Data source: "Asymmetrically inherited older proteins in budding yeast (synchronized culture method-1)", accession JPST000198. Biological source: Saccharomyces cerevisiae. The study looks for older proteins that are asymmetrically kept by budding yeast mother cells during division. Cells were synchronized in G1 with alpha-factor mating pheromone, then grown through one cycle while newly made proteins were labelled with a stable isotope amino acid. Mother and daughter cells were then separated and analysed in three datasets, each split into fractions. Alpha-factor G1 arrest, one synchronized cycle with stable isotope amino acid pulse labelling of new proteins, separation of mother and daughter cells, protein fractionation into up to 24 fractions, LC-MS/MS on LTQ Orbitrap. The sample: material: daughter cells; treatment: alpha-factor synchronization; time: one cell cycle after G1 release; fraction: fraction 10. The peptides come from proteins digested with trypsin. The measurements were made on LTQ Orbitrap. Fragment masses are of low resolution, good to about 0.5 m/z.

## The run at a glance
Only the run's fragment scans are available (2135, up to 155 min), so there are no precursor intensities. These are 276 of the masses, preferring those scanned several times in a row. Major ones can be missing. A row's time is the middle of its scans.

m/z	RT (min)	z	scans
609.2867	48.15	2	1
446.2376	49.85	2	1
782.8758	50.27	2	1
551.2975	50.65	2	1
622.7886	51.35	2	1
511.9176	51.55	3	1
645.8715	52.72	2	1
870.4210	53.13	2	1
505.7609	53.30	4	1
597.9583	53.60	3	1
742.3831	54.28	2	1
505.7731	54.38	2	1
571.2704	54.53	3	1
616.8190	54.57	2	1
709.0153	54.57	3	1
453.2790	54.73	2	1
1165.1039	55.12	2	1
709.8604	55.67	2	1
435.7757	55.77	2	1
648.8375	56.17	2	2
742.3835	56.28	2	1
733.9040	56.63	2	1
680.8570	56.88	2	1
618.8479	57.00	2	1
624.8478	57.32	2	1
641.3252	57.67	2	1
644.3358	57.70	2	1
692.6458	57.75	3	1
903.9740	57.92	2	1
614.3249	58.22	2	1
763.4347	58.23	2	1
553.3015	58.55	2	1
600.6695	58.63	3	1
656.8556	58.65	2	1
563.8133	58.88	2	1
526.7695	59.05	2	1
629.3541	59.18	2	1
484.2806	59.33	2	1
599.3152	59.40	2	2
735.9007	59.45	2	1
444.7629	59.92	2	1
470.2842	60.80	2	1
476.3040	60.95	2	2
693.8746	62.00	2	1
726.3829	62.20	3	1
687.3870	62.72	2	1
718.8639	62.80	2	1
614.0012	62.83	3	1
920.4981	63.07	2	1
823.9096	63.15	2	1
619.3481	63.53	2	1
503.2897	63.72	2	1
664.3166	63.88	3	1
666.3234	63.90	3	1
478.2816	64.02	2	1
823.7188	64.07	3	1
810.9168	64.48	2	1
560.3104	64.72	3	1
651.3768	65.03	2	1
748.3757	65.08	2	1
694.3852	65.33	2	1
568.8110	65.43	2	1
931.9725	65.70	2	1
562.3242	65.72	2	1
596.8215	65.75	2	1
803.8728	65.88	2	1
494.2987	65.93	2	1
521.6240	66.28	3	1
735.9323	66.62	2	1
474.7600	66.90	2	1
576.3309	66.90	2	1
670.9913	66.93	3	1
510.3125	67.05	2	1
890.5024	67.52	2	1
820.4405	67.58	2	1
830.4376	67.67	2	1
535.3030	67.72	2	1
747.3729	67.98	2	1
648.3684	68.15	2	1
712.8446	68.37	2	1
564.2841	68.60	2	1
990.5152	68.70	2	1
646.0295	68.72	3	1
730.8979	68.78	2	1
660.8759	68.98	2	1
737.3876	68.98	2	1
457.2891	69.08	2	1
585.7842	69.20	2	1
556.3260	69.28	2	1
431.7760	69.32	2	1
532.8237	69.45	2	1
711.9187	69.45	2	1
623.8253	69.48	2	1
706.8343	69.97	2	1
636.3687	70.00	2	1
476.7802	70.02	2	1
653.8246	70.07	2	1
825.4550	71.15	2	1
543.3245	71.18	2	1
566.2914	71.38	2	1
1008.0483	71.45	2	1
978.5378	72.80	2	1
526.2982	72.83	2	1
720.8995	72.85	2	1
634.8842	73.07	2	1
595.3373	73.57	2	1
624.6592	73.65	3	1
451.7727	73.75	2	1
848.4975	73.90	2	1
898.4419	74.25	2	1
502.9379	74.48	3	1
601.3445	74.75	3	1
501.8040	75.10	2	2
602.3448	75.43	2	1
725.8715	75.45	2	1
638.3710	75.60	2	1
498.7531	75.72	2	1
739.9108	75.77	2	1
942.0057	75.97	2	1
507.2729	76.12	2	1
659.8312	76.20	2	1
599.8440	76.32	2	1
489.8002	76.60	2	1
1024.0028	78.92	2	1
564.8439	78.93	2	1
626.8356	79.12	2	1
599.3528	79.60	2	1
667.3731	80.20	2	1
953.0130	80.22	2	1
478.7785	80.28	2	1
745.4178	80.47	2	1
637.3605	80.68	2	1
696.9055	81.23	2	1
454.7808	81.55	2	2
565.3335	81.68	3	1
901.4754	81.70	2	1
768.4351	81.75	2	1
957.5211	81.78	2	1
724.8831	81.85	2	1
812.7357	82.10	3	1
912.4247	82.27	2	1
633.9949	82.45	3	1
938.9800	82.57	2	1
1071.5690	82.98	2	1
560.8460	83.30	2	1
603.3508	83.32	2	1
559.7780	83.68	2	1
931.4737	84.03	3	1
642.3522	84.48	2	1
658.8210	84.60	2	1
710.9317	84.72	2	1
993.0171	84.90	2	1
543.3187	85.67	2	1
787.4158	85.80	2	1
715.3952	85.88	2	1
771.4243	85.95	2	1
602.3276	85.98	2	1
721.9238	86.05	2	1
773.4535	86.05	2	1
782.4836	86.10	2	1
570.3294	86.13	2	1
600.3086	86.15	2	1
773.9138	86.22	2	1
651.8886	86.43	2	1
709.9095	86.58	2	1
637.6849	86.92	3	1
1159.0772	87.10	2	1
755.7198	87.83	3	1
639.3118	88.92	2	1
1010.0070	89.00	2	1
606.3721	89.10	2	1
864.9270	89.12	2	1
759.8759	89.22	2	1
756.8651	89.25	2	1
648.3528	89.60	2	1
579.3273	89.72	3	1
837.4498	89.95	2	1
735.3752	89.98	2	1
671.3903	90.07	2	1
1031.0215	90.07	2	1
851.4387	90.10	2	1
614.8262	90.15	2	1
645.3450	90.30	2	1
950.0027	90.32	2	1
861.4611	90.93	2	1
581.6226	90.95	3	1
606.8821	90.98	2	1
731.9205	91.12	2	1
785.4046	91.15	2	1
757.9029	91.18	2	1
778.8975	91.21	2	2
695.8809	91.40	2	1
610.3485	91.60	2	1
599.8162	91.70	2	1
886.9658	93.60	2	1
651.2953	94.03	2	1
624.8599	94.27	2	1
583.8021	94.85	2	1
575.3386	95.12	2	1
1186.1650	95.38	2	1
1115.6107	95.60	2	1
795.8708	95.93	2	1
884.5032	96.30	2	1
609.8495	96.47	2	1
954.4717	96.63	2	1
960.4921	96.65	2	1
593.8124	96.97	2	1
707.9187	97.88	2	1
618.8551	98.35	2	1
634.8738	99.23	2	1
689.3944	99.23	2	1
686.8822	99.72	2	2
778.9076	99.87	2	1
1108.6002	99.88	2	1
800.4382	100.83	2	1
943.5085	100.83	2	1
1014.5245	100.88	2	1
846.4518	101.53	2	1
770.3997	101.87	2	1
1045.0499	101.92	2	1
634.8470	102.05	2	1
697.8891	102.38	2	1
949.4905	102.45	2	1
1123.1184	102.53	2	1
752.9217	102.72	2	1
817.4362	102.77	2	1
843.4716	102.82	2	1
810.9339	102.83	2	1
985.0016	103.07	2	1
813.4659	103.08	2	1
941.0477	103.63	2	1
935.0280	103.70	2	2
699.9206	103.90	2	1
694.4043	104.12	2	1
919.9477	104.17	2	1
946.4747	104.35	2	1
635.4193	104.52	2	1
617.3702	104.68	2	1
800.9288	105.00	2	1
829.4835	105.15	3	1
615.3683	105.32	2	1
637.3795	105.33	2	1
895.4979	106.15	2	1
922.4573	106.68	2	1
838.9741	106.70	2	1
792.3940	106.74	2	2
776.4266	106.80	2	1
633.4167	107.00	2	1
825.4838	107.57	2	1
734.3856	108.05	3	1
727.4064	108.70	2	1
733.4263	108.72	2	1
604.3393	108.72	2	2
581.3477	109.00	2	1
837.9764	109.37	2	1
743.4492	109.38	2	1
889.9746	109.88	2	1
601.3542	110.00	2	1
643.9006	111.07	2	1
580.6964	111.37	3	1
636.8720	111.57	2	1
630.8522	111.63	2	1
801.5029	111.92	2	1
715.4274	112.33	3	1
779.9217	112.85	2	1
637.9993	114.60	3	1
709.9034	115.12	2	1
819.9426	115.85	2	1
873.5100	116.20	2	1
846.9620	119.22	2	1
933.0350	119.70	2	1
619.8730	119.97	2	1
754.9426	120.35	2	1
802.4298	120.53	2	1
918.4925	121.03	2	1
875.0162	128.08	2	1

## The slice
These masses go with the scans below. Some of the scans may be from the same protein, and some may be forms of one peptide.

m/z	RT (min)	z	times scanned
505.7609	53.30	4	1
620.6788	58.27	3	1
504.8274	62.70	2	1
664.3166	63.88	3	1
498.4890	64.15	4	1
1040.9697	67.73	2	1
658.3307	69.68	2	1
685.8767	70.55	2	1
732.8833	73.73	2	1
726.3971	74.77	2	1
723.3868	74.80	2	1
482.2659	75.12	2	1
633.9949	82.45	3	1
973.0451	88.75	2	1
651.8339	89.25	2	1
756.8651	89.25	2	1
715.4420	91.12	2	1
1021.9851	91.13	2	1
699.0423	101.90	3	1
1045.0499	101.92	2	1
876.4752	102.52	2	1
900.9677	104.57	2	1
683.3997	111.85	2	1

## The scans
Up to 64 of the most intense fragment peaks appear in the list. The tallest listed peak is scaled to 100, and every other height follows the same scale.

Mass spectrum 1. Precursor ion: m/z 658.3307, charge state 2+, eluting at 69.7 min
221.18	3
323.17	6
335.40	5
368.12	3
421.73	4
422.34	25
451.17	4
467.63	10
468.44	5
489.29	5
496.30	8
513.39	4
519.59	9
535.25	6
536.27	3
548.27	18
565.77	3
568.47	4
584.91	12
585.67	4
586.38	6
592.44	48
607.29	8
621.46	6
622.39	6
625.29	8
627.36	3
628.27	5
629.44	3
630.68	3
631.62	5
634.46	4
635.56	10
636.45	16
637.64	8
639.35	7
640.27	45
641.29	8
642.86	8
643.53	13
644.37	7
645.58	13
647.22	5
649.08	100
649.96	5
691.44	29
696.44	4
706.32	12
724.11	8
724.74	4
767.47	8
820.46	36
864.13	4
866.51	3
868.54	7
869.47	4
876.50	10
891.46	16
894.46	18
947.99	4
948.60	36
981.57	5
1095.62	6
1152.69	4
Peptide call: YGFGAEVGISTSK
Probability correct: 99%
Source protein: Gamma-glutamyl phosphate reductase (PRO2, P54885)
Peak labels:
335.40  y3
422.34  y4
535.25  y5
592.44  y6
691.44  y7
820.46  y8
891.46  y9
948.60  y10
1095.62  y11
548.27  y11++
1152.69  y12
221.18  b2
368.12  b3
496.30  b5
625.29  b6
894.46  b9
981.57  b10
607.29  b6-H2O
706.32  b7-H2O
876.50  b9-H2O
866.51  a9
649.08  p-H2O++

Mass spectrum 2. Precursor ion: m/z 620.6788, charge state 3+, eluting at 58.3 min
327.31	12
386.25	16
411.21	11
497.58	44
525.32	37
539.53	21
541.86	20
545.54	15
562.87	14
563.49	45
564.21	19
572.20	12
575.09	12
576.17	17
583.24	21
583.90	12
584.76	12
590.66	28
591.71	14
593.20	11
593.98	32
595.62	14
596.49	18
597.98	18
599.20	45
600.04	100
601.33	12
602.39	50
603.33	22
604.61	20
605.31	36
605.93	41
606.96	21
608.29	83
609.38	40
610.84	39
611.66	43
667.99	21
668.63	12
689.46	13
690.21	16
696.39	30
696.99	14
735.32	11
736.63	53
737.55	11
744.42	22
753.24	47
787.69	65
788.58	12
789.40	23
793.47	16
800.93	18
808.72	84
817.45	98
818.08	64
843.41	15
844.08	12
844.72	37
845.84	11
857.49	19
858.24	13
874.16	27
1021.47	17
Peptide call: IIELGHDKDEHTIVIK
Probability correct: 98%
Source protein: Prefoldin subunit 2 (GIM4, P40005)
Peak labels:
541.86  y9++
599.20  y10++
667.99  y11++
696.39  y12++
753.24  y13++
817.45  y14++
545.54  y14+++
874.16  y15++
583.24  y15+++
1021.47  b9
576.17  b10++
800.93  b14++
857.49  b15++

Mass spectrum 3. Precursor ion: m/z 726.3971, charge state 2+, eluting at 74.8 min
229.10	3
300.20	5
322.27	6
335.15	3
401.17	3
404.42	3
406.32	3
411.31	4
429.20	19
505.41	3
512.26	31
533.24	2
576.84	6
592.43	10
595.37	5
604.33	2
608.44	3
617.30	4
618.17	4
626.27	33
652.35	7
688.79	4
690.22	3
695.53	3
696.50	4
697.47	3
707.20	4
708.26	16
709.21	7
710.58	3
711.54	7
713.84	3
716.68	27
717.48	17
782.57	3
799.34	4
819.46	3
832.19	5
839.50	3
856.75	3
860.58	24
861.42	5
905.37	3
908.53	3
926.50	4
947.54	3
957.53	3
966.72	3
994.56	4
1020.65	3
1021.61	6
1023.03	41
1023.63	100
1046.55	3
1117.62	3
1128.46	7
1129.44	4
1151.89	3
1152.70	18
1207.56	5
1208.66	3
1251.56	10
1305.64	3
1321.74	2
Peptide call: SIVEPSGALSVAGMK[Label:13C(6)]
Probability correct: 99%
Source protein: Threonine dehydratase, mitochondrial (ILV1, P00927)
Peak labels:
711.54  y7
782.57  y8
839.50  y9
926.50  y10
1023.63  y11
512.26  y11++
1152.70  y12
576.84  y12++
1251.56  y13
626.27  y13++
300.20  b3
429.20  b4
908.53  y10-H2O
595.37  b6-H2O
652.35  b7-H2O

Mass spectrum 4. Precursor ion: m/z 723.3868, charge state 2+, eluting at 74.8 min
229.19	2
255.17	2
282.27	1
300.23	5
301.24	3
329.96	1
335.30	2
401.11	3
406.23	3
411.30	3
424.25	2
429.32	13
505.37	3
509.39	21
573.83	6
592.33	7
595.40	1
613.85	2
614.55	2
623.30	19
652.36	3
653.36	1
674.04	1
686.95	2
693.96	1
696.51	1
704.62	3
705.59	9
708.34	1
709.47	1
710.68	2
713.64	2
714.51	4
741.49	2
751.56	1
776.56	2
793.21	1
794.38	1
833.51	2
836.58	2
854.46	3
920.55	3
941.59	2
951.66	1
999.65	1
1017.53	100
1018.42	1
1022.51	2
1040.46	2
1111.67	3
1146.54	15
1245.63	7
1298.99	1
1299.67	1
Against scan 3, this peptide measures about 6.02 Da lighter. Recurring here: that scan's b3 and b4. Shifted by that mass, divided by the ion's charge: scan 3's y7 to 705.59, y9 to 833.51, y10 to 920.55, y11 to 1017.53, y11++ to 509.39.
Peptide call: SIVEPSGALSVAGMK
Probability correct: 99%
Source protein: Threonine dehydratase, mitochondrial (ILV1, P00927)
Peak labels:
335.30  y3
406.23  y4
505.37  y5
592.33  y6
705.59  y7
833.51  y9
920.55  y10
1017.53  y11
509.39  y11++
1146.54  y12
573.83  y12++
1245.63  y13
623.30  y13++
300.23  b3
429.32  b4
741.49  b8
854.46  b9
1111.67  b12
1299.67  b14
614.55  y13-H2O++
411.30  b4-H2O
652.36  b7-H2O
836.58  b9-H2O
714.51  p-H2O++
653.36  b7-H2O isotope
1018.42  y11 isotope

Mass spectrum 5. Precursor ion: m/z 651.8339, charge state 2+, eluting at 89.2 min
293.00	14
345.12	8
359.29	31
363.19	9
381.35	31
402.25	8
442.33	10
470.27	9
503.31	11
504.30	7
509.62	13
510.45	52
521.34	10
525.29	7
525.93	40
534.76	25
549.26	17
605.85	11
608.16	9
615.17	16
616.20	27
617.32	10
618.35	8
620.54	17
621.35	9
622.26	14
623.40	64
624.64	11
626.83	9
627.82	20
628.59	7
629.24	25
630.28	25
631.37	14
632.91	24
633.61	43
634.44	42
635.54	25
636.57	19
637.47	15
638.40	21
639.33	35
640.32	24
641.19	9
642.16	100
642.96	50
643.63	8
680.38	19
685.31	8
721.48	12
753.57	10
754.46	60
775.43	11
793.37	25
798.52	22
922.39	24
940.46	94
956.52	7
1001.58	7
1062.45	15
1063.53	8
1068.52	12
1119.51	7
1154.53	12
Peptide call: FSQWMIESLR[Label:13C(6)]
Probability correct: 99%
Source protein: SWI5-dependent HO expression protein 2 (SHE2, P36068)
Peak labels:
381.35  y3
510.45  y4
623.40  y5
754.46  y6
940.46  y7
1068.52  y8
534.76  y8++
363.19  b3
549.26  b4
680.38  b5
793.37  b6
922.39  b7
345.12  b3-H2O
775.43  b6-H2O
521.34  a4

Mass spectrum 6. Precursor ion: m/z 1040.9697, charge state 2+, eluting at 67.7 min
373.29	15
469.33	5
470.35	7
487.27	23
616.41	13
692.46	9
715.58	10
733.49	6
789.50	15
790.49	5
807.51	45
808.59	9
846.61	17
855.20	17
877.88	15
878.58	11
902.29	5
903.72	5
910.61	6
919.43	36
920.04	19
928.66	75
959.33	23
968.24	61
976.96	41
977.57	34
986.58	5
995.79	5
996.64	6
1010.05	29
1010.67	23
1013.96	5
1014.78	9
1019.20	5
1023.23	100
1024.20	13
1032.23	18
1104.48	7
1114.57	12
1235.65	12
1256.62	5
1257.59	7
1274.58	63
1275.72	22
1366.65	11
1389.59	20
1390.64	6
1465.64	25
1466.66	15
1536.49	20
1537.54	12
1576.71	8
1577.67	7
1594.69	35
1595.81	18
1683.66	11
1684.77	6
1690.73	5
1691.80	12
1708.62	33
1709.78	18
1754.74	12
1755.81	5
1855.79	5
Peptide call: KPTAFFDC[Carbamidomethyl]HMMVENPEK
Probability correct: 99%
Source protein: Ribulose-phosphate 3-epimerase (RPE1, P46969)
Peak labels:
373.29  y3
487.27  y4
616.41  y5
715.58  y6
846.61  y7
977.57  y8
1114.57  y9
1274.58  y10
1389.59  y11
1536.49  y12
1683.66  y13
1754.74  y14
877.88  y14++
1855.79  y15
928.66  y15++
976.96  y16++
692.46  b6
807.51  b7
1104.48  b9
1235.65  b10
1366.65  b11
1465.64  b12
733.49  b12++
1594.69  b13
1708.62  b14
855.20  b14++
469.33  y4-H2O
470.35  y4-NH3
1256.62  y10-H2O
1257.59  y10-NH3
919.43  y15-H2O++
789.50  b7-H2O
1576.71  b13-H2O
1690.73  b14-H2O
1691.80  b14-NH3
968.24  b16++ or y16-H2O++
1032.23  p-H2O++
808.59  b7 isotope
1275.72  y10 isotope
1390.64  y11 isotope
1466.66  b12 isotope
1537.54  y12 isotope
1595.81  b13 isotope
1684.77  y13 isotope
1709.78  b14 isotope
1755.81  y14 isotope

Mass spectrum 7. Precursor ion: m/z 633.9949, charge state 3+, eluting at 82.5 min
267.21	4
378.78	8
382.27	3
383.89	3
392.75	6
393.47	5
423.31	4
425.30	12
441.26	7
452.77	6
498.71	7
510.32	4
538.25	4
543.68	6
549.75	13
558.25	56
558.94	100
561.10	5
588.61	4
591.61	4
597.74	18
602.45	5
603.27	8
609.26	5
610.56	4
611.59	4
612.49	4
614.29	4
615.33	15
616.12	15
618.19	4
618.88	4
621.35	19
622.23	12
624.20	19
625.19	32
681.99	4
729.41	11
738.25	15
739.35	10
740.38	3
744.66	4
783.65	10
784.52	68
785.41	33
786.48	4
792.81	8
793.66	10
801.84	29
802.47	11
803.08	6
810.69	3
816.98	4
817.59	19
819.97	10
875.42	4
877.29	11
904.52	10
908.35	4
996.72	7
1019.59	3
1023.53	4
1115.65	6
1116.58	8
Peptide call: FLR[Label:13C(6)]PTYPDLC[Carbamidomethyl]SIYDK[Label:13C(6)]
Probability correct: 99%
Source protein: 26S proteasome regulatory subunit RPN1 (RPN1, P38764)
Peak labels:
904.52  y7
452.77  y7++
1019.59  y8
510.32  y8++
1116.58  y9
558.94  y9++
877.29  y14++
423.31  b3
621.35  b5
784.52  b6
441.26  b7++
996.72  b8
816.98  b13++
785.41  b6 isotope

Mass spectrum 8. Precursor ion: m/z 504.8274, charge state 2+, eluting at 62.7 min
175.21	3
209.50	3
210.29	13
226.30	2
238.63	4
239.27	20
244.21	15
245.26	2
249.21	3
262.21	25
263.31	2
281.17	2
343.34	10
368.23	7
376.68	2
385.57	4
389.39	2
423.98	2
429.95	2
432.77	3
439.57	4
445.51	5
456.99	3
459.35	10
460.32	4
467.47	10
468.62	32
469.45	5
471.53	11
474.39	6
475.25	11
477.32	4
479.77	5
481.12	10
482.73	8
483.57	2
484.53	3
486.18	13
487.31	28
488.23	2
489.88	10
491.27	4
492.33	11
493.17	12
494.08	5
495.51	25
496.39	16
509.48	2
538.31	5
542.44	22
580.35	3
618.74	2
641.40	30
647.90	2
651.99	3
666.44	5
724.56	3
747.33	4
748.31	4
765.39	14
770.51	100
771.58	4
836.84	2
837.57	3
Peptide call: no peptide assigned

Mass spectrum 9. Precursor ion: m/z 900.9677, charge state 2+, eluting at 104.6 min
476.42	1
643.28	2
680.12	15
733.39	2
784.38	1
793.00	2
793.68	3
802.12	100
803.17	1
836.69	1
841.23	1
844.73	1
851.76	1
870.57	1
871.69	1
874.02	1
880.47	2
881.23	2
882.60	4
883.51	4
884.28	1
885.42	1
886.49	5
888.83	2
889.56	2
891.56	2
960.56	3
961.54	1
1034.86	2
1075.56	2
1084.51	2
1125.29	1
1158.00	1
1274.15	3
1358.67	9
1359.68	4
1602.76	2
Peptide call: VVPFPWDNLGSLSQNK
Probability correct: 99%
Source protein: Cytoplasmic export protein 1 (CEX1, Q12453)
Peak labels:
733.39  y7
960.56  y9
1358.67  y12
680.12  y12++
802.12  y14++
961.54  y9 isotope
1359.68  y12 isotope

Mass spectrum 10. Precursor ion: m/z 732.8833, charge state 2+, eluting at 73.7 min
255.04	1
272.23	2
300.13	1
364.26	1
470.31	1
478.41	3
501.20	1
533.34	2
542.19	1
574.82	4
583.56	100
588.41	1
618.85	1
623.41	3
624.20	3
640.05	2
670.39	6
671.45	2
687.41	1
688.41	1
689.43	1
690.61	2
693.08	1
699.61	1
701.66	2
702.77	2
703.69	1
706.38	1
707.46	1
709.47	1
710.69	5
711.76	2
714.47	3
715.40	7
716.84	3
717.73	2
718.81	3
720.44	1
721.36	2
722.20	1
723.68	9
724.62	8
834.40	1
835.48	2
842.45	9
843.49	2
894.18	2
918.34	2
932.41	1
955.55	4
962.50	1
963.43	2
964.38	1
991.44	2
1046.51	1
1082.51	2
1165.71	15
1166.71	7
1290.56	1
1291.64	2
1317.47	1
Peptide call: WIPLLTAHENDR
Probability correct: 99%
Source protein: Elongation factor 1 alpha-like protein (HBS1, P32769)
Peak labels:
533.34  y4
670.39  y5
842.45  y7
955.55  y8
478.41  y8++
1165.71  y10
583.56  y10++
640.05  y11++
623.41  b5
723.68  p-H2O++
671.45  y5 isotope
843.49  y7 isotope
1166.71  y10 isotope

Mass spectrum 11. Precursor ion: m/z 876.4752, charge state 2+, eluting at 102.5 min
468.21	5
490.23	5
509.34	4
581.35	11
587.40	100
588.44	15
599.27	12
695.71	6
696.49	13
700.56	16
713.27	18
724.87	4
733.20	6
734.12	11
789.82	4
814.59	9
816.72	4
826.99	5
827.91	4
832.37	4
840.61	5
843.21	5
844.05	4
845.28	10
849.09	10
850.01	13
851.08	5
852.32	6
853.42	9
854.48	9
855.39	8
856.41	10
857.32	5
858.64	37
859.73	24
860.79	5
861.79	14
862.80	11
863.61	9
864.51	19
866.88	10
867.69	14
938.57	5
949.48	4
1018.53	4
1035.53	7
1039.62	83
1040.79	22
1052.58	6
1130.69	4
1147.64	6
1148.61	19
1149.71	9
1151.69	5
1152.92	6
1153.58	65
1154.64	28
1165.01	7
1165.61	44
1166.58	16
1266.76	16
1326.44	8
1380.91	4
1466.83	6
Peptide call: VWSLINPQNLPSIDR
Probability correct: 99%
Source protein: Actin cytoskeleton-regulatory complex protein END3 (END3, P39013)
Peak labels:
490.23  y4
587.40  y5
700.56  y6
814.59  y7
1039.62  y9
1153.58  y10
1266.76  y11
1466.83  y13
734.12  y13++
826.99  y14++
599.27  b5
713.27  b6
938.57  b8
1052.58  b9
1165.61  b10
468.21  b4-H2O
581.35  b5-H2O
696.49  b6-NH3
1035.53  b9-NH3
1147.64  b10-H2O
1148.61  b10-NH3
867.69  p-H2O++
588.44  y5 isotope
1040.79  y9 isotope
1149.71  b10-NH3 isotope
1154.64  y10 isotope
1166.58  b10 isotope

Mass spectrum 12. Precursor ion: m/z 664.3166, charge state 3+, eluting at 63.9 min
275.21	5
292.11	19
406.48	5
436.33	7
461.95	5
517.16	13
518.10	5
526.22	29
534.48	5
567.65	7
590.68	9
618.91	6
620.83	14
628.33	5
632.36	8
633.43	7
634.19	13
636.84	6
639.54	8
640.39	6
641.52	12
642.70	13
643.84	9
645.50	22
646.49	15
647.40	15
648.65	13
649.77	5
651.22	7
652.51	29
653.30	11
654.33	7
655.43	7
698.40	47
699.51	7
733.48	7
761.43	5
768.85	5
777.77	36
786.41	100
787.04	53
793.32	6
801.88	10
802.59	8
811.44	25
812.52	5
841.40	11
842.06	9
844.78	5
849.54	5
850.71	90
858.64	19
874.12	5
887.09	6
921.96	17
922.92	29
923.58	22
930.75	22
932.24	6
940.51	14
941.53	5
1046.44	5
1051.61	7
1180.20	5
Peptide call: MC[Carbamidomethyl]KPGTTFQELGDHIEK
Probability correct: 99%
Source protein: Methionine aminopeptidase 1 (MAP1, Q01662)
Peak labels:
641.52  y5
698.40  y6
811.44  y7
940.51  y8
786.41  y14++
850.71  y15++
930.75  y16++
620.83  y16+++
292.11  b2
517.16  b4
590.68  b10++
733.48  b13++
801.88  b14++
858.64  b15++
922.92  b16++
526.22  y4 or b9++
647.40  b11++ or a6
518.10  b4 isotope
699.51  y6 isotope
812.52  y7 isotope
941.53  y8 isotope

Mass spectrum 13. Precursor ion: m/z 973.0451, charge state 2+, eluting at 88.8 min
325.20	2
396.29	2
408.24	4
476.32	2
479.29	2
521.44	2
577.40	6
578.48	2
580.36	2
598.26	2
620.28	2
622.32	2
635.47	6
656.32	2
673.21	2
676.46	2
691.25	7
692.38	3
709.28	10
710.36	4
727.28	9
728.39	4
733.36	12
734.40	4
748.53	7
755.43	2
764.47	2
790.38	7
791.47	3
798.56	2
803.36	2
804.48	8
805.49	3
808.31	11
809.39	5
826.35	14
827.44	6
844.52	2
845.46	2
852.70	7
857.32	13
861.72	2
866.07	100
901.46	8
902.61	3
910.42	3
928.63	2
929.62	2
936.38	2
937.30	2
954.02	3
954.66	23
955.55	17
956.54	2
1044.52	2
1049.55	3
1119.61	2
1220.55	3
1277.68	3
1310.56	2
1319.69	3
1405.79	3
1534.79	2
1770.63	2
Peptide call: IKPGMVVTFAPAGVTTEVK
Probability correct: 99%
Source protein: Elongation factor 1-alpha (TEF1, P02994)
Peak labels:
476.32  y4
577.40  y5
676.46  y6
733.36  y7
804.48  y8
901.46  y9
1119.61  y11
1220.55  y12
1319.69  y13
852.70  y17++
396.29  b4
826.35  b8
1044.52  b10
954.66  y10-H2O
808.31  b8-H2O
798.56  a8
578.48  y5 isotope
734.40  y7 isotope
805.49  y8 isotope
827.44  b8 isotope
902.61  y9 isotope

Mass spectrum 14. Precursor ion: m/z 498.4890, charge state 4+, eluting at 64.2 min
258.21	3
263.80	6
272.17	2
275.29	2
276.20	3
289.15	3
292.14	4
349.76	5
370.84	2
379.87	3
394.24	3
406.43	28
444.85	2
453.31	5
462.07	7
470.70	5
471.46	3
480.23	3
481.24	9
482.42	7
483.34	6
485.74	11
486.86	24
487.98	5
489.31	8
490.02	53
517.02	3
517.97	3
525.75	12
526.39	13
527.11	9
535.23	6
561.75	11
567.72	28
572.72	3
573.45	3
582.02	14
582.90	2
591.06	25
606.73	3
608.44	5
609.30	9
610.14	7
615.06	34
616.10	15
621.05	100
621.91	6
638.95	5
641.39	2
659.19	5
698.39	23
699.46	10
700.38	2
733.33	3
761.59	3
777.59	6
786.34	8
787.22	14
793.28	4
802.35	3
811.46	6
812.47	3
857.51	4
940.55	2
Same neutral mass as scan 12, in a different charge state and at about the same time. The peaks in common include that scan's b10++, b13++, y5, y6, y7, y8, y14++ and y16+++.
Peptide call: MC[Carbamidomethyl]KPGTTFQELGDHIEK
Probability correct: 99%
Source protein: Methionine aminopeptidase 1 (MAP1, Q01662)
Peak labels:
276.20  y2
641.39  y5
698.39  y6
811.46  y7
406.43  y7++
940.55  y8
470.70  y8++
608.44  y10++
786.34  y14++
621.05  y16+++
292.14  b2
591.06  b10++
733.33  b13++
582.02  b10-H2O++
489.31  a4
526.39  y4 or b9++
699.46  y6 isotope
812.47  y7 isotope

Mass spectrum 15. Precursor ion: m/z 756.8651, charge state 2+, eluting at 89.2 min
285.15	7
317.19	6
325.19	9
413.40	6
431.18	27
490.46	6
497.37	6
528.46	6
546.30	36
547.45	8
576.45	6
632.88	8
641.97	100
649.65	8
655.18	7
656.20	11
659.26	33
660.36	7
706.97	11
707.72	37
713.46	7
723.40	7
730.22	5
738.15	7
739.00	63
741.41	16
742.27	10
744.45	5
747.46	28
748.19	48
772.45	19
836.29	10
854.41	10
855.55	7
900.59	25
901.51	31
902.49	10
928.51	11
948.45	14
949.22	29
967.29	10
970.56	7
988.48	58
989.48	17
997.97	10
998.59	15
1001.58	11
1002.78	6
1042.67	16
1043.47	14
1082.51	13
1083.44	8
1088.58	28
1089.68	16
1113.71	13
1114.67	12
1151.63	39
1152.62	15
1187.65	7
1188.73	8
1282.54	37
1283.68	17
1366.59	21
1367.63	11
Peptide call: VMMYSEILDFHK
Probability correct: 99%
Source protein: Mitogen-activated protein kinase HOG1 (HOG1, P32485)
Peak labels:
431.18  y3
546.30  y4
659.26  y5
772.45  y6
901.51  y7
988.48  y8
1151.63  y9
576.45  y9++
1282.54  y10
641.97  y10++
707.72  y11++
741.41  b6
854.41  b7
1082.51  b9
1366.59  b11
970.56  y8-H2O
632.88  y10-H2O++
723.40  b6-H2O
836.29  b7-H2O
748.19  p-H2O++
547.45  y4 isotope
660.36  y5 isotope
742.27  b6 isotope
855.55  b7 isotope
902.49  y7 isotope
989.48  y8 isotope
1083.44  b9 isotope
1152.62  y9 isotope
1283.68  y10 isotope
1367.63  b11 isotope

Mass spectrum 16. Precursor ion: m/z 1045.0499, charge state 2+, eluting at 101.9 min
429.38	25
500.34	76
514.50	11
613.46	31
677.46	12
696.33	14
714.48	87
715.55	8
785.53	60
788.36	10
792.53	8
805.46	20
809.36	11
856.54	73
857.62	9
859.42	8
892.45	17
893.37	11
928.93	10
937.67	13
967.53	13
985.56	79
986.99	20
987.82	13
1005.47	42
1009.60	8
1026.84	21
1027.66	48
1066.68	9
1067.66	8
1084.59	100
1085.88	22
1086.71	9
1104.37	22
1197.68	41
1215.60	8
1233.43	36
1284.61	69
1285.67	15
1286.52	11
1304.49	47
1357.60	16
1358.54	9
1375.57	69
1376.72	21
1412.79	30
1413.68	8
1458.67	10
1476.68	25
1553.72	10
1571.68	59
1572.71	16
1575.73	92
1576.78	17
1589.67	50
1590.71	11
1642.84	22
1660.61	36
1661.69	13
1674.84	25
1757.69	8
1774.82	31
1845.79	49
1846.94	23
Peptide call: SQAQVYQSIVEAATLANAPK
Probability correct: 99%
Source protein: General negative regulator of transcription subunit 1 (CDC39, P25655)
Peak labels:
429.38  y4
500.34  y5
613.46  y6
714.48  y7
785.53  y8
856.54  y9
985.56  y10
1084.59  y11
1197.68  y12
1284.61  y13
1412.79  y14
1575.73  y15
1674.84  y16
937.67  y18++
677.46  b6
805.46  b7
892.45  b8
1005.47  b9
1104.37  b10
1233.43  b11
1304.49  b12
1375.57  b13
1476.68  b14
1589.67  b15
1660.61  b16
1774.82  b17
1845.79  b18
696.33  y7-H2O
967.53  y10-H2O
1215.60  b11-H2O
1357.60  b13-H2O
1458.67  b14-H2O
1571.68  b15-H2O
1642.84  b16-H2O
1757.69  b17-NH3
788.36  b7-NH3 or y15++
715.55  y7 isotope
857.62  y9 isotope
893.37  b8 isotope
1285.67  y13 isotope
1358.54  b13-H2O isotope
1376.72  b13 isotope
1413.68  y14 isotope
1576.78  y15 isotope
1590.71  b15 isotope
1661.69  b16 isotope
1846.94  b18 isotope

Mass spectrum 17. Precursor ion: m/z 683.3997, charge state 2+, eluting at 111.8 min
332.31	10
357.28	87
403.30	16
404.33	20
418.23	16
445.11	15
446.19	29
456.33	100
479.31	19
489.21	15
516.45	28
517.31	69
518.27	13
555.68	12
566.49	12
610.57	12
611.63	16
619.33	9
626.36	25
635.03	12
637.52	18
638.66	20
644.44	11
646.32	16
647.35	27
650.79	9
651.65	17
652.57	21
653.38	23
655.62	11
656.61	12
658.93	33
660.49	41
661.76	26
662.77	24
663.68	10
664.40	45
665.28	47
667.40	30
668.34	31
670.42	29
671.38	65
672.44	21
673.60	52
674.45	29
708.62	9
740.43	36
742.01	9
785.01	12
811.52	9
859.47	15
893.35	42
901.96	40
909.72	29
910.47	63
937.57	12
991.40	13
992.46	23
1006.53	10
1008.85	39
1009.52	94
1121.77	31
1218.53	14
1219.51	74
Peptide call: no confident match

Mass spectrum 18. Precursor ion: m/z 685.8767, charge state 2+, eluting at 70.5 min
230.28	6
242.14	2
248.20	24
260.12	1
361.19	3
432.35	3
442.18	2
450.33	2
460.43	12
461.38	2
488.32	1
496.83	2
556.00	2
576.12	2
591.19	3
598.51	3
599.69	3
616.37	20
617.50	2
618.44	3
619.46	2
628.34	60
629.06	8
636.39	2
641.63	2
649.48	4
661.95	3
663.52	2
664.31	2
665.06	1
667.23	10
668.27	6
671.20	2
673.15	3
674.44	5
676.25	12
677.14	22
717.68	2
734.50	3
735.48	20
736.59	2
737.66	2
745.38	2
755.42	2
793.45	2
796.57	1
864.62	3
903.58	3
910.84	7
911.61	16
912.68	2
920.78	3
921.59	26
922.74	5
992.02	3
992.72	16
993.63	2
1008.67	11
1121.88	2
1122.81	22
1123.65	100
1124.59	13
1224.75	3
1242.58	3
Peptide call: no peptide assigned

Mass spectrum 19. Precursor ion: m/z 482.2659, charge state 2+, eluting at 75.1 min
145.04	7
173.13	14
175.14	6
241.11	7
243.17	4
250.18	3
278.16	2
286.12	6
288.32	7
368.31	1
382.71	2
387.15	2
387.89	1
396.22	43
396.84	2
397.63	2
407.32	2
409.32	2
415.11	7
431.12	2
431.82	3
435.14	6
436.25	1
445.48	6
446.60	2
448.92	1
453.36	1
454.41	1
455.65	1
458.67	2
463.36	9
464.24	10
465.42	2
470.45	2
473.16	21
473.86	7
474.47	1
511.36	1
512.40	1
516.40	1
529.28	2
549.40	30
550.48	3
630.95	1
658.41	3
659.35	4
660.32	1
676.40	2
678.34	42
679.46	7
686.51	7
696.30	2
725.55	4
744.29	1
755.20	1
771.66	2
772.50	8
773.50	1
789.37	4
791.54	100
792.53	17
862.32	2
Peptide call: TALENFLR
Probability correct: 99%
Source protein: Inositol-3-phosphate synthase (INO1, P11986)
Peak labels:
175.14  y1
288.32  y2
435.14  y3
549.40  y4
678.34  y5
791.54  y6
396.22  y6++
431.82  y7++
173.13  b2
286.12  b3
415.11  b4
529.28  b5
789.37  b7
658.41  b6-H2O
659.35  b6-NH3
772.50  b7-NH3
145.04  a2
473.16  p-H2O++
436.25  y3 isotope
550.48  y4 isotope
679.46  y5 isotope
792.53  y6 isotope

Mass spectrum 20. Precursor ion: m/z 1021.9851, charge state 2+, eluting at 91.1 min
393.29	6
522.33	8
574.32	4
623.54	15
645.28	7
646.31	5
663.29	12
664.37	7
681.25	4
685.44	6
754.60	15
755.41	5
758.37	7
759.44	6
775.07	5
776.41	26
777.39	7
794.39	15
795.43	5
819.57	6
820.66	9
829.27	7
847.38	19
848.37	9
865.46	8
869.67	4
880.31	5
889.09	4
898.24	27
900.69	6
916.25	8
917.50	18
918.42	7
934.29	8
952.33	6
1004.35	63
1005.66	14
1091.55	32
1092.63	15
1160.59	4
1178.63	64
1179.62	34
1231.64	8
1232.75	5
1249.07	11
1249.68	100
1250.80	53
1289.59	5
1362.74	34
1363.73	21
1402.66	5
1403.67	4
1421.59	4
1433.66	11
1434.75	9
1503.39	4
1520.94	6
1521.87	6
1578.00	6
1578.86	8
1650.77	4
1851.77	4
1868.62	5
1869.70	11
Peptide call: TFGC[Carbamidomethyl]GSAIASSSYMTELVR[Label:13C(6)]
Probability correct: 99%
Source protein: Iron sulfur cluster assembly protein 2, mitochondrial (ISU2, Q12056)
Peak labels:
393.29  y3
522.33  y4
623.54  y5
754.60  y6
917.50  y7
1004.35  y8
1091.55  y9
1178.63  y10
1249.68  y11
1362.74  y12
1433.66  y13
1520.94  y14
869.67  y16++
898.24  y17++
681.25  b7
794.39  b8
865.46  b9
952.33  b10
1289.59  b13
1650.77  b16
1160.59  y10-H2O
1231.64  y11-H2O
889.09  y17-H2O++
663.29  b7-H2O
776.41  b8-H2O
847.38  b9-H2O
1402.66  b14-H2O
664.37  b7-H2O isotope
755.41  y6 isotope
795.43  b8 isotope
848.37  b9-H2O isotope
918.42  y7 isotope
1092.63  y9 isotope
1179.62  y10 isotope
1232.75  y11-H2O isotope
1250.80  y11 isotope
1363.73  y12 isotope
1403.67  b14-H2O isotope
1434.75  y13 isotope
1521.87  y14 isotope

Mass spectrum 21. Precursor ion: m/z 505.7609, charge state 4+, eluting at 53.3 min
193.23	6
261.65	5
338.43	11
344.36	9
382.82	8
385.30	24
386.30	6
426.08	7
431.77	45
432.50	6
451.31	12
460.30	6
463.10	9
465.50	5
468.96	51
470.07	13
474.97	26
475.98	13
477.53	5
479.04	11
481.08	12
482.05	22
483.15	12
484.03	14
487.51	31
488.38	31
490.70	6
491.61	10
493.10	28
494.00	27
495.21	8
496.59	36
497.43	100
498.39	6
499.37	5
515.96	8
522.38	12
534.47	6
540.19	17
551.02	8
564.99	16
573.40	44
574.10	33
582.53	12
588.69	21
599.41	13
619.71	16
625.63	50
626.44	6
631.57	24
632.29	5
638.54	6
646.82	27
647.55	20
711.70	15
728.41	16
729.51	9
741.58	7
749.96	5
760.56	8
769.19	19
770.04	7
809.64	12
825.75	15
Peptide call: KEILDEFDENHKHPIR
Probability correct: 99%
Source protein: Tryptophan synthase (TRP5, P00931)
Peak labels:
385.30  y3
193.23  y3++
522.38  y4
261.65  y4++
451.31  y7++
515.96  y8++
344.36  y8+++
573.40  y9++
382.82  y9+++
646.82  y10++
431.77  y10+++
711.70  y11++
769.19  y12++
825.75  y13++
631.57  y15+++
599.41  b5
728.41  b6
749.96  b12++
386.30  y3 isotope
729.51  b6 isotope

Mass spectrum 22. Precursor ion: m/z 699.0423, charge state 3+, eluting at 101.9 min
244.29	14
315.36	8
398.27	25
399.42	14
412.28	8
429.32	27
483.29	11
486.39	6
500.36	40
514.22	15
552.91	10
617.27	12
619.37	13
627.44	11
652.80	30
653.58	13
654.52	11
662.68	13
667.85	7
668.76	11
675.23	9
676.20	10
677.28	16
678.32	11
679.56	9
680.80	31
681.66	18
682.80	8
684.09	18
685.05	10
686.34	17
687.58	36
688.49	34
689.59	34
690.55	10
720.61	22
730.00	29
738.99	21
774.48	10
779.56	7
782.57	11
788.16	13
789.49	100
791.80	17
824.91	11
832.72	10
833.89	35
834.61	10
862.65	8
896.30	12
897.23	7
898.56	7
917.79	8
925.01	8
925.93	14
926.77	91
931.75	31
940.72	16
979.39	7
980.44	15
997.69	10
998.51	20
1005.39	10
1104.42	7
Against scan 16, this peptide measures about 6.02 Da heavier. Recurring here: scan 16's b6 and b10. Moved by the same mass, divided by the ion's charge: scan 16's y6 to 619.37, y7 to 720.61, y9 to 862.65, y18++ to 940.72.
Peptide call: SQAQVYQSIVEAATLANAPK[Label:13C(6)]
Probability correct: 90%
Source protein: General negative regulator of transcription subunit 1 (CDC39, P25655)
Peak labels:
619.37  y6
720.61  y7
862.65  y9
940.72  y18++
514.22  b5
677.28  b6
1104.42  b10
552.91  b10++
617.27  b11++
652.80  b12++
738.99  b14++
774.48  y8-NH3
931.75  y18-H2O++
398.27  b4-NH3
730.00  b14-H2O++
486.39  a5
791.80  y15++ or y8

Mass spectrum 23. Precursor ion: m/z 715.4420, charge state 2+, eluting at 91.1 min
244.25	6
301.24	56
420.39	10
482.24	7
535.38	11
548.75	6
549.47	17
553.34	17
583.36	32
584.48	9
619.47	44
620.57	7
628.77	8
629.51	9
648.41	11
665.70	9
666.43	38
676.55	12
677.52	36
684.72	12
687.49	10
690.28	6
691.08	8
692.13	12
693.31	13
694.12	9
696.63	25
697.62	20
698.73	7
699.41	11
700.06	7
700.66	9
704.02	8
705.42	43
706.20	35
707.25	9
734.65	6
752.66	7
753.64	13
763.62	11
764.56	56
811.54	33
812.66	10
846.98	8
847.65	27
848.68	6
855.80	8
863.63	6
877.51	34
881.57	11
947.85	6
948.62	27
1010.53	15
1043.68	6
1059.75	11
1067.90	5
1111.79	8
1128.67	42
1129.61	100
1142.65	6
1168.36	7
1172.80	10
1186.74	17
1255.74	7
Peptide call: YGVVSIVNIIKPK
Probability correct: 60%
Source protein: Phosphatidylinositol 4,5-bisphosphate 5-phosphatase INP51 (INP51, P40559), if the peptide is right
Peak labels:
244.25  y2
811.54  y7
619.47  b6
1186.74  b11
1255.74  a12
620.57  b6 isotope
812.66  y7 isotope

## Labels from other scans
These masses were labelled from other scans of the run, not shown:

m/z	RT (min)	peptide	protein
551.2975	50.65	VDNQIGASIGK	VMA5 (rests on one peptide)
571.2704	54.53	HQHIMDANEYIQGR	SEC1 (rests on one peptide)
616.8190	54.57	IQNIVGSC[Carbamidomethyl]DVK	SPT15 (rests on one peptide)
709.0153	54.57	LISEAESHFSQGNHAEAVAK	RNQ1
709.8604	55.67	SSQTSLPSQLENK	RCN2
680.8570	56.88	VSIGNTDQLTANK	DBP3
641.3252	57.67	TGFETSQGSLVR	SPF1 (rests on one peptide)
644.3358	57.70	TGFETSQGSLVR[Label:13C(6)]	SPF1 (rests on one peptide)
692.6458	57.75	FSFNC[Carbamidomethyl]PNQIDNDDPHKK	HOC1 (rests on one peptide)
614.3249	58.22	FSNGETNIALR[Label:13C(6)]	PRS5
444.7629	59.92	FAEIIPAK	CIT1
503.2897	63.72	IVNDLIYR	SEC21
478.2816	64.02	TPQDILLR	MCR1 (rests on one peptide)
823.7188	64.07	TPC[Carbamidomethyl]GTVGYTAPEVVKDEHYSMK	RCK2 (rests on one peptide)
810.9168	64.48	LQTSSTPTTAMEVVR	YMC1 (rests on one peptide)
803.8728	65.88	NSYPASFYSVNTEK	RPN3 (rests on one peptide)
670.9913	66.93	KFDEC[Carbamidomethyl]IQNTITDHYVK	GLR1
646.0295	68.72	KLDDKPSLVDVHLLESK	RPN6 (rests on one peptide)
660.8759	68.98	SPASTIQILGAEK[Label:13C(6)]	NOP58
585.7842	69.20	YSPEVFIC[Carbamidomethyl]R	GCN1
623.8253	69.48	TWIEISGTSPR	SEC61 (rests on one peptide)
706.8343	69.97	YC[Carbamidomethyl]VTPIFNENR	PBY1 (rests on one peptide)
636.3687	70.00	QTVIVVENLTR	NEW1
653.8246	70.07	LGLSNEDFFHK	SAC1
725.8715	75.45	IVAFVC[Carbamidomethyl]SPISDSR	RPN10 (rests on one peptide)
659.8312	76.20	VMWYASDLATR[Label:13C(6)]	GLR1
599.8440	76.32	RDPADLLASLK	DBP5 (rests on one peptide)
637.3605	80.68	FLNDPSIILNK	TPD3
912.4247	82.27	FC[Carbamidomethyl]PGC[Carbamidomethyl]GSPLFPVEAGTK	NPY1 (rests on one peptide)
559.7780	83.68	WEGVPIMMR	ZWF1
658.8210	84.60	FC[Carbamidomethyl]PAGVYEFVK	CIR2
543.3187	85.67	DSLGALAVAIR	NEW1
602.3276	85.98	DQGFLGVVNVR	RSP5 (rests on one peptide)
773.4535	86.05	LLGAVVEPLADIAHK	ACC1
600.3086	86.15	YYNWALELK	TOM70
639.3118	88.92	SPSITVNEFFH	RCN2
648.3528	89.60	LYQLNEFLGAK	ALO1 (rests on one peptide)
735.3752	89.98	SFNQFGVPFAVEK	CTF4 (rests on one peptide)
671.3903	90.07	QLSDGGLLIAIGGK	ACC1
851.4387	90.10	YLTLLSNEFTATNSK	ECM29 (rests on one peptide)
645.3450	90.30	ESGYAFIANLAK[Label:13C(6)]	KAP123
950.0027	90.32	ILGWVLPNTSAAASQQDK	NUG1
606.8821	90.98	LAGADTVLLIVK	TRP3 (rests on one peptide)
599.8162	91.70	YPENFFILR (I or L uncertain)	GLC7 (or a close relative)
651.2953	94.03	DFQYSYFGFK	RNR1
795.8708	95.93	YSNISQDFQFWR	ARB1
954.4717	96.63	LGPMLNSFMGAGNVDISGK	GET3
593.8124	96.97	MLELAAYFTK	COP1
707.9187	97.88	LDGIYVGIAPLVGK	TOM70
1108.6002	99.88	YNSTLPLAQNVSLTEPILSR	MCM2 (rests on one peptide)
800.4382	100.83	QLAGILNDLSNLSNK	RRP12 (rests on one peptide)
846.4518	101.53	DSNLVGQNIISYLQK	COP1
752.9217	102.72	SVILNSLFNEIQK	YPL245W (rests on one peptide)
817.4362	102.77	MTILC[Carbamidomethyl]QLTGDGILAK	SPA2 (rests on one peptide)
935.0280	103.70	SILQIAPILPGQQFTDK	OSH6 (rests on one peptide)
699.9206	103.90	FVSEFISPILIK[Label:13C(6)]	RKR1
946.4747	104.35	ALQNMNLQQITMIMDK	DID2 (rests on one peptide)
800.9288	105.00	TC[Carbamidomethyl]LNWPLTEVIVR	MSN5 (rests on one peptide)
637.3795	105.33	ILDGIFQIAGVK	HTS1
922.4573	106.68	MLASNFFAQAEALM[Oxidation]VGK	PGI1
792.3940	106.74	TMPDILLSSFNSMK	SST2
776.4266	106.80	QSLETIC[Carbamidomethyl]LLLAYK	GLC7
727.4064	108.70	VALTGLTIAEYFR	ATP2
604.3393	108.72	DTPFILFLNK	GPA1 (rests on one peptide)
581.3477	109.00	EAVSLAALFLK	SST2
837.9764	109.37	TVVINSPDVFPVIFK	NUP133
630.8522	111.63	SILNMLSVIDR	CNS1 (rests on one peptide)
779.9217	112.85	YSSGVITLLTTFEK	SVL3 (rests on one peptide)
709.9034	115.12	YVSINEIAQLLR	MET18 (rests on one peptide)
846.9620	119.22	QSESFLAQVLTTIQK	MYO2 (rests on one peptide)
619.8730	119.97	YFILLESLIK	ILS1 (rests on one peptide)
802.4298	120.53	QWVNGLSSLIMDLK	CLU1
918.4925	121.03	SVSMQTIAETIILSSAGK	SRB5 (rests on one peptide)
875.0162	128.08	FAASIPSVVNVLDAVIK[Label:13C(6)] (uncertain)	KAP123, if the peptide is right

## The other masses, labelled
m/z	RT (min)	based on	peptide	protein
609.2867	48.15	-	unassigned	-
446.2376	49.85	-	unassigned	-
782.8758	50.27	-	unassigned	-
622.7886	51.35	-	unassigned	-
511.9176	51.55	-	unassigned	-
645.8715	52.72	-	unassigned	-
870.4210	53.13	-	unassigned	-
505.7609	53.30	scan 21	KEILDEFDENHKHPIR	TRP5
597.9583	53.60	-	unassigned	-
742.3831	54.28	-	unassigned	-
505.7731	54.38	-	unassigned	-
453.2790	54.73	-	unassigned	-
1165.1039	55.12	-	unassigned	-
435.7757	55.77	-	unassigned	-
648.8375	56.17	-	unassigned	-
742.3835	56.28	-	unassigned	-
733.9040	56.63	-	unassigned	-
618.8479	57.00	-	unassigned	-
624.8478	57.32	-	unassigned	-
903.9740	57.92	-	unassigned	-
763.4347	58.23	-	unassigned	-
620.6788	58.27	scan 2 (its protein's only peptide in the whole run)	IIELGHDKDEHTIVIK	GIM4 (rests on one peptide)
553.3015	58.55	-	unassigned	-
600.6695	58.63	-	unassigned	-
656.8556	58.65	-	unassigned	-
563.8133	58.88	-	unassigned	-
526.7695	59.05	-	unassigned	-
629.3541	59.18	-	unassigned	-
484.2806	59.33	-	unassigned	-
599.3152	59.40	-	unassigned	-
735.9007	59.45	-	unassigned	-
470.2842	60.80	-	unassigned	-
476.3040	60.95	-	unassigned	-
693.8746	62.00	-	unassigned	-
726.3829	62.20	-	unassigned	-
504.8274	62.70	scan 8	unassigned	-
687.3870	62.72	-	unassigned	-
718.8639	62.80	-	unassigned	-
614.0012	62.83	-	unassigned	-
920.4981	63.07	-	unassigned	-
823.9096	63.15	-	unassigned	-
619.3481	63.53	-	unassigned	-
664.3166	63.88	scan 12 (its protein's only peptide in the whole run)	MC[Carbamidomethyl]KPGTTFQELGDHIEK	MAP1 (rests on one peptide)
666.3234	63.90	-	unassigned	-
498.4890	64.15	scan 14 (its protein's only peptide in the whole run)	MC[Carbamidomethyl]KPGTTFQELGDHIEK	MAP1 (rests on one peptide)
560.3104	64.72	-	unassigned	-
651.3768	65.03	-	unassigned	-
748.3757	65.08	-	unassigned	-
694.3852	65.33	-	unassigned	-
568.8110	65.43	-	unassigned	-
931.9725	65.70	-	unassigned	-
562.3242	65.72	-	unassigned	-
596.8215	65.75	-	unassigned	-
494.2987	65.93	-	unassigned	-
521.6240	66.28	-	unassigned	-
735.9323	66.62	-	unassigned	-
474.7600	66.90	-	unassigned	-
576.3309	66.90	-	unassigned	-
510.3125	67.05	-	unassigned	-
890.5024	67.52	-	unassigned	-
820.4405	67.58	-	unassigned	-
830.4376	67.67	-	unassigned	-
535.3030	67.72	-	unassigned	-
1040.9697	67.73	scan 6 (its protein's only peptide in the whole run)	KPTAFFDC[Carbamidomethyl]HMMVENPEK	RPE1 (rests on one peptide)
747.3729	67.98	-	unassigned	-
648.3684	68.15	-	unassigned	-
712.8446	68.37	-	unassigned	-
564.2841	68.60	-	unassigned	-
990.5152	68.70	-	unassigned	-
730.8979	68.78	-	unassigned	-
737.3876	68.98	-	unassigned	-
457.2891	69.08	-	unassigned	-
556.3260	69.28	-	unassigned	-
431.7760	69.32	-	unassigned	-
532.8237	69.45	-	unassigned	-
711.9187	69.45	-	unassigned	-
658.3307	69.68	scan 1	YGFGAEVGISTSK	PRO2
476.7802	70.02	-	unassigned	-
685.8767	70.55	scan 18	unassigned	-
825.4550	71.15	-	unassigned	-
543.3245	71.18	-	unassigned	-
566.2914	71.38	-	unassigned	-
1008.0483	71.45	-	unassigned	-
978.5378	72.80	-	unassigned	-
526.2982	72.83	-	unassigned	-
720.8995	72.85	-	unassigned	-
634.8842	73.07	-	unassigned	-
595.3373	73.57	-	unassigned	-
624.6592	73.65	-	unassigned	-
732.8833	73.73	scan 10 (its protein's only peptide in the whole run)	WIPLLTAHENDR	HBS1 (rests on one peptide)
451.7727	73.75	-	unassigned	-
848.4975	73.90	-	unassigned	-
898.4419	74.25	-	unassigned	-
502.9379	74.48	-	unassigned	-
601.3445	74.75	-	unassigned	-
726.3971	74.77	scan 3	SIVEPSGALSVAGMK[Label:13C(6)]	ILV1
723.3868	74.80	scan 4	SIVEPSGALSVAGMK	ILV1
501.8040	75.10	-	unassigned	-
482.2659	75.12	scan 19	TALENFLR	INO1
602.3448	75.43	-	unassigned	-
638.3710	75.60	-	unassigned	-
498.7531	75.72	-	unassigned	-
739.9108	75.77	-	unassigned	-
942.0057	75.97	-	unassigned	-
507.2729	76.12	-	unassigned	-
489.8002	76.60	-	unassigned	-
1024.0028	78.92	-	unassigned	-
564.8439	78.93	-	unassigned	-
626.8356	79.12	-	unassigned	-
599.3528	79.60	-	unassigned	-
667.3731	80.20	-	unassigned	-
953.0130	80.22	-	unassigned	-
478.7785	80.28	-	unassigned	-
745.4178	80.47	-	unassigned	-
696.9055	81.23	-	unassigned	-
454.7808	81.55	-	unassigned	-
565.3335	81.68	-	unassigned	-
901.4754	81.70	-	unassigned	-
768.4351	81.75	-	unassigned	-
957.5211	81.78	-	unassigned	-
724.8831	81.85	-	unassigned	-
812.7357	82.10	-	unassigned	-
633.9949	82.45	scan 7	FLR[Label:13C(6)]PTYPDLC[Carbamidomethyl]SIYDK[Label:13C(6)]	RPN1
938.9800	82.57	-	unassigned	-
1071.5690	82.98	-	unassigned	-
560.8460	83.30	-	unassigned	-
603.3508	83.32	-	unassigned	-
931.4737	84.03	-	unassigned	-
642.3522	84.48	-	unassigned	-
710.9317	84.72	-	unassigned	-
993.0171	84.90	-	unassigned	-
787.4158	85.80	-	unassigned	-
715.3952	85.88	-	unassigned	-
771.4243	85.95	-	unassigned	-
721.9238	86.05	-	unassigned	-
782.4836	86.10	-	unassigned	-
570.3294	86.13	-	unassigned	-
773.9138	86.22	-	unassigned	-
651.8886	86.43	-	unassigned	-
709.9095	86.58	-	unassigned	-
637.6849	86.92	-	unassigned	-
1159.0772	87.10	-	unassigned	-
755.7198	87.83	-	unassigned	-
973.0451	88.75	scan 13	IKPGMVVTFAPAGVTTEVK	TEF1
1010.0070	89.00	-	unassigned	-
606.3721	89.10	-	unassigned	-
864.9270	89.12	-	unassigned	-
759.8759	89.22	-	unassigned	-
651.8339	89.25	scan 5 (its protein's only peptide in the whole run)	FSQWMIESLR[Label:13C(6)]	SHE2 (rests on one peptide)
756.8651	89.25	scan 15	VMMYSEILDFHK	HOG1
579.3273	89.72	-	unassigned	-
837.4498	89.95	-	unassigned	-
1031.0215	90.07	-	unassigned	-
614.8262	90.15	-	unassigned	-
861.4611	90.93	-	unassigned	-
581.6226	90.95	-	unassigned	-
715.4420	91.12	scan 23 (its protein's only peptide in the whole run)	YGVVSIVNIIKPK (uncertain)	INP51, if the peptide is right (rests on one peptide)
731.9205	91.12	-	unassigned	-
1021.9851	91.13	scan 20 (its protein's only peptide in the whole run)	TFGC[Carbamidomethyl]GSAIASSSYMTELVR[Label:13C(6)]	ISU2 (rests on one peptide)
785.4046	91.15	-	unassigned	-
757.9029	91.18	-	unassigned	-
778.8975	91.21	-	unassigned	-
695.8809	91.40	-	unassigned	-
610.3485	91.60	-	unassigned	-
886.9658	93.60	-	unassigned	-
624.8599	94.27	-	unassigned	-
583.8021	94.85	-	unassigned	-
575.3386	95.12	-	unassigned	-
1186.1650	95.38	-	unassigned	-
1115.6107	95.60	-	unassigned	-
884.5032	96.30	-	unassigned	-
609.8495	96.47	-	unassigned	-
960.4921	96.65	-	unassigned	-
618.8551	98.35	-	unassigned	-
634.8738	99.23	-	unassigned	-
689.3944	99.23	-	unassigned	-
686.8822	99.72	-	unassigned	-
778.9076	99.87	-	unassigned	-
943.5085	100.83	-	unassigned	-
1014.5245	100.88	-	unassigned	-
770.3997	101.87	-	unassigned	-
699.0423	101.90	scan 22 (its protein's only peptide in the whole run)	SQAQVYQSIVEAATLANAPK[Label:13C(6)]	CDC39 (rests on one peptide)
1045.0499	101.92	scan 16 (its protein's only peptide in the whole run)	SQAQVYQSIVEAATLANAPK	CDC39 (rests on one peptide)
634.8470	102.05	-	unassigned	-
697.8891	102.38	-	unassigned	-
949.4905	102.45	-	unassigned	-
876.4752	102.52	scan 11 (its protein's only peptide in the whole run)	VWSLINPQNLPSIDR	END3 (rests on one peptide)
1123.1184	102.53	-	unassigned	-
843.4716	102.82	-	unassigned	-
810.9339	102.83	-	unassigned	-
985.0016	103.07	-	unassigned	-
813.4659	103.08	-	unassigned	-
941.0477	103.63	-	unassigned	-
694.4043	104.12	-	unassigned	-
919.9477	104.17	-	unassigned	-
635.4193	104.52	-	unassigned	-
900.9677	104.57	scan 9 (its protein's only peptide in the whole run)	VVPFPWDNLGSLSQNK	CEX1 (rests on one peptide)
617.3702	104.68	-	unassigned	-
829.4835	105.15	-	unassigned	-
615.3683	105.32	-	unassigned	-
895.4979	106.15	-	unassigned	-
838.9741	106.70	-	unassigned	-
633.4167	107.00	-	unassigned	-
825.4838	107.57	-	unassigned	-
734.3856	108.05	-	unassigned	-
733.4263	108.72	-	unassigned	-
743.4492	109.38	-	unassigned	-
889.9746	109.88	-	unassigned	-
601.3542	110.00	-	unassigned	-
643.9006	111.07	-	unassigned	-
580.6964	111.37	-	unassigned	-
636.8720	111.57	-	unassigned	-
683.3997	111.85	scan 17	unassigned	-
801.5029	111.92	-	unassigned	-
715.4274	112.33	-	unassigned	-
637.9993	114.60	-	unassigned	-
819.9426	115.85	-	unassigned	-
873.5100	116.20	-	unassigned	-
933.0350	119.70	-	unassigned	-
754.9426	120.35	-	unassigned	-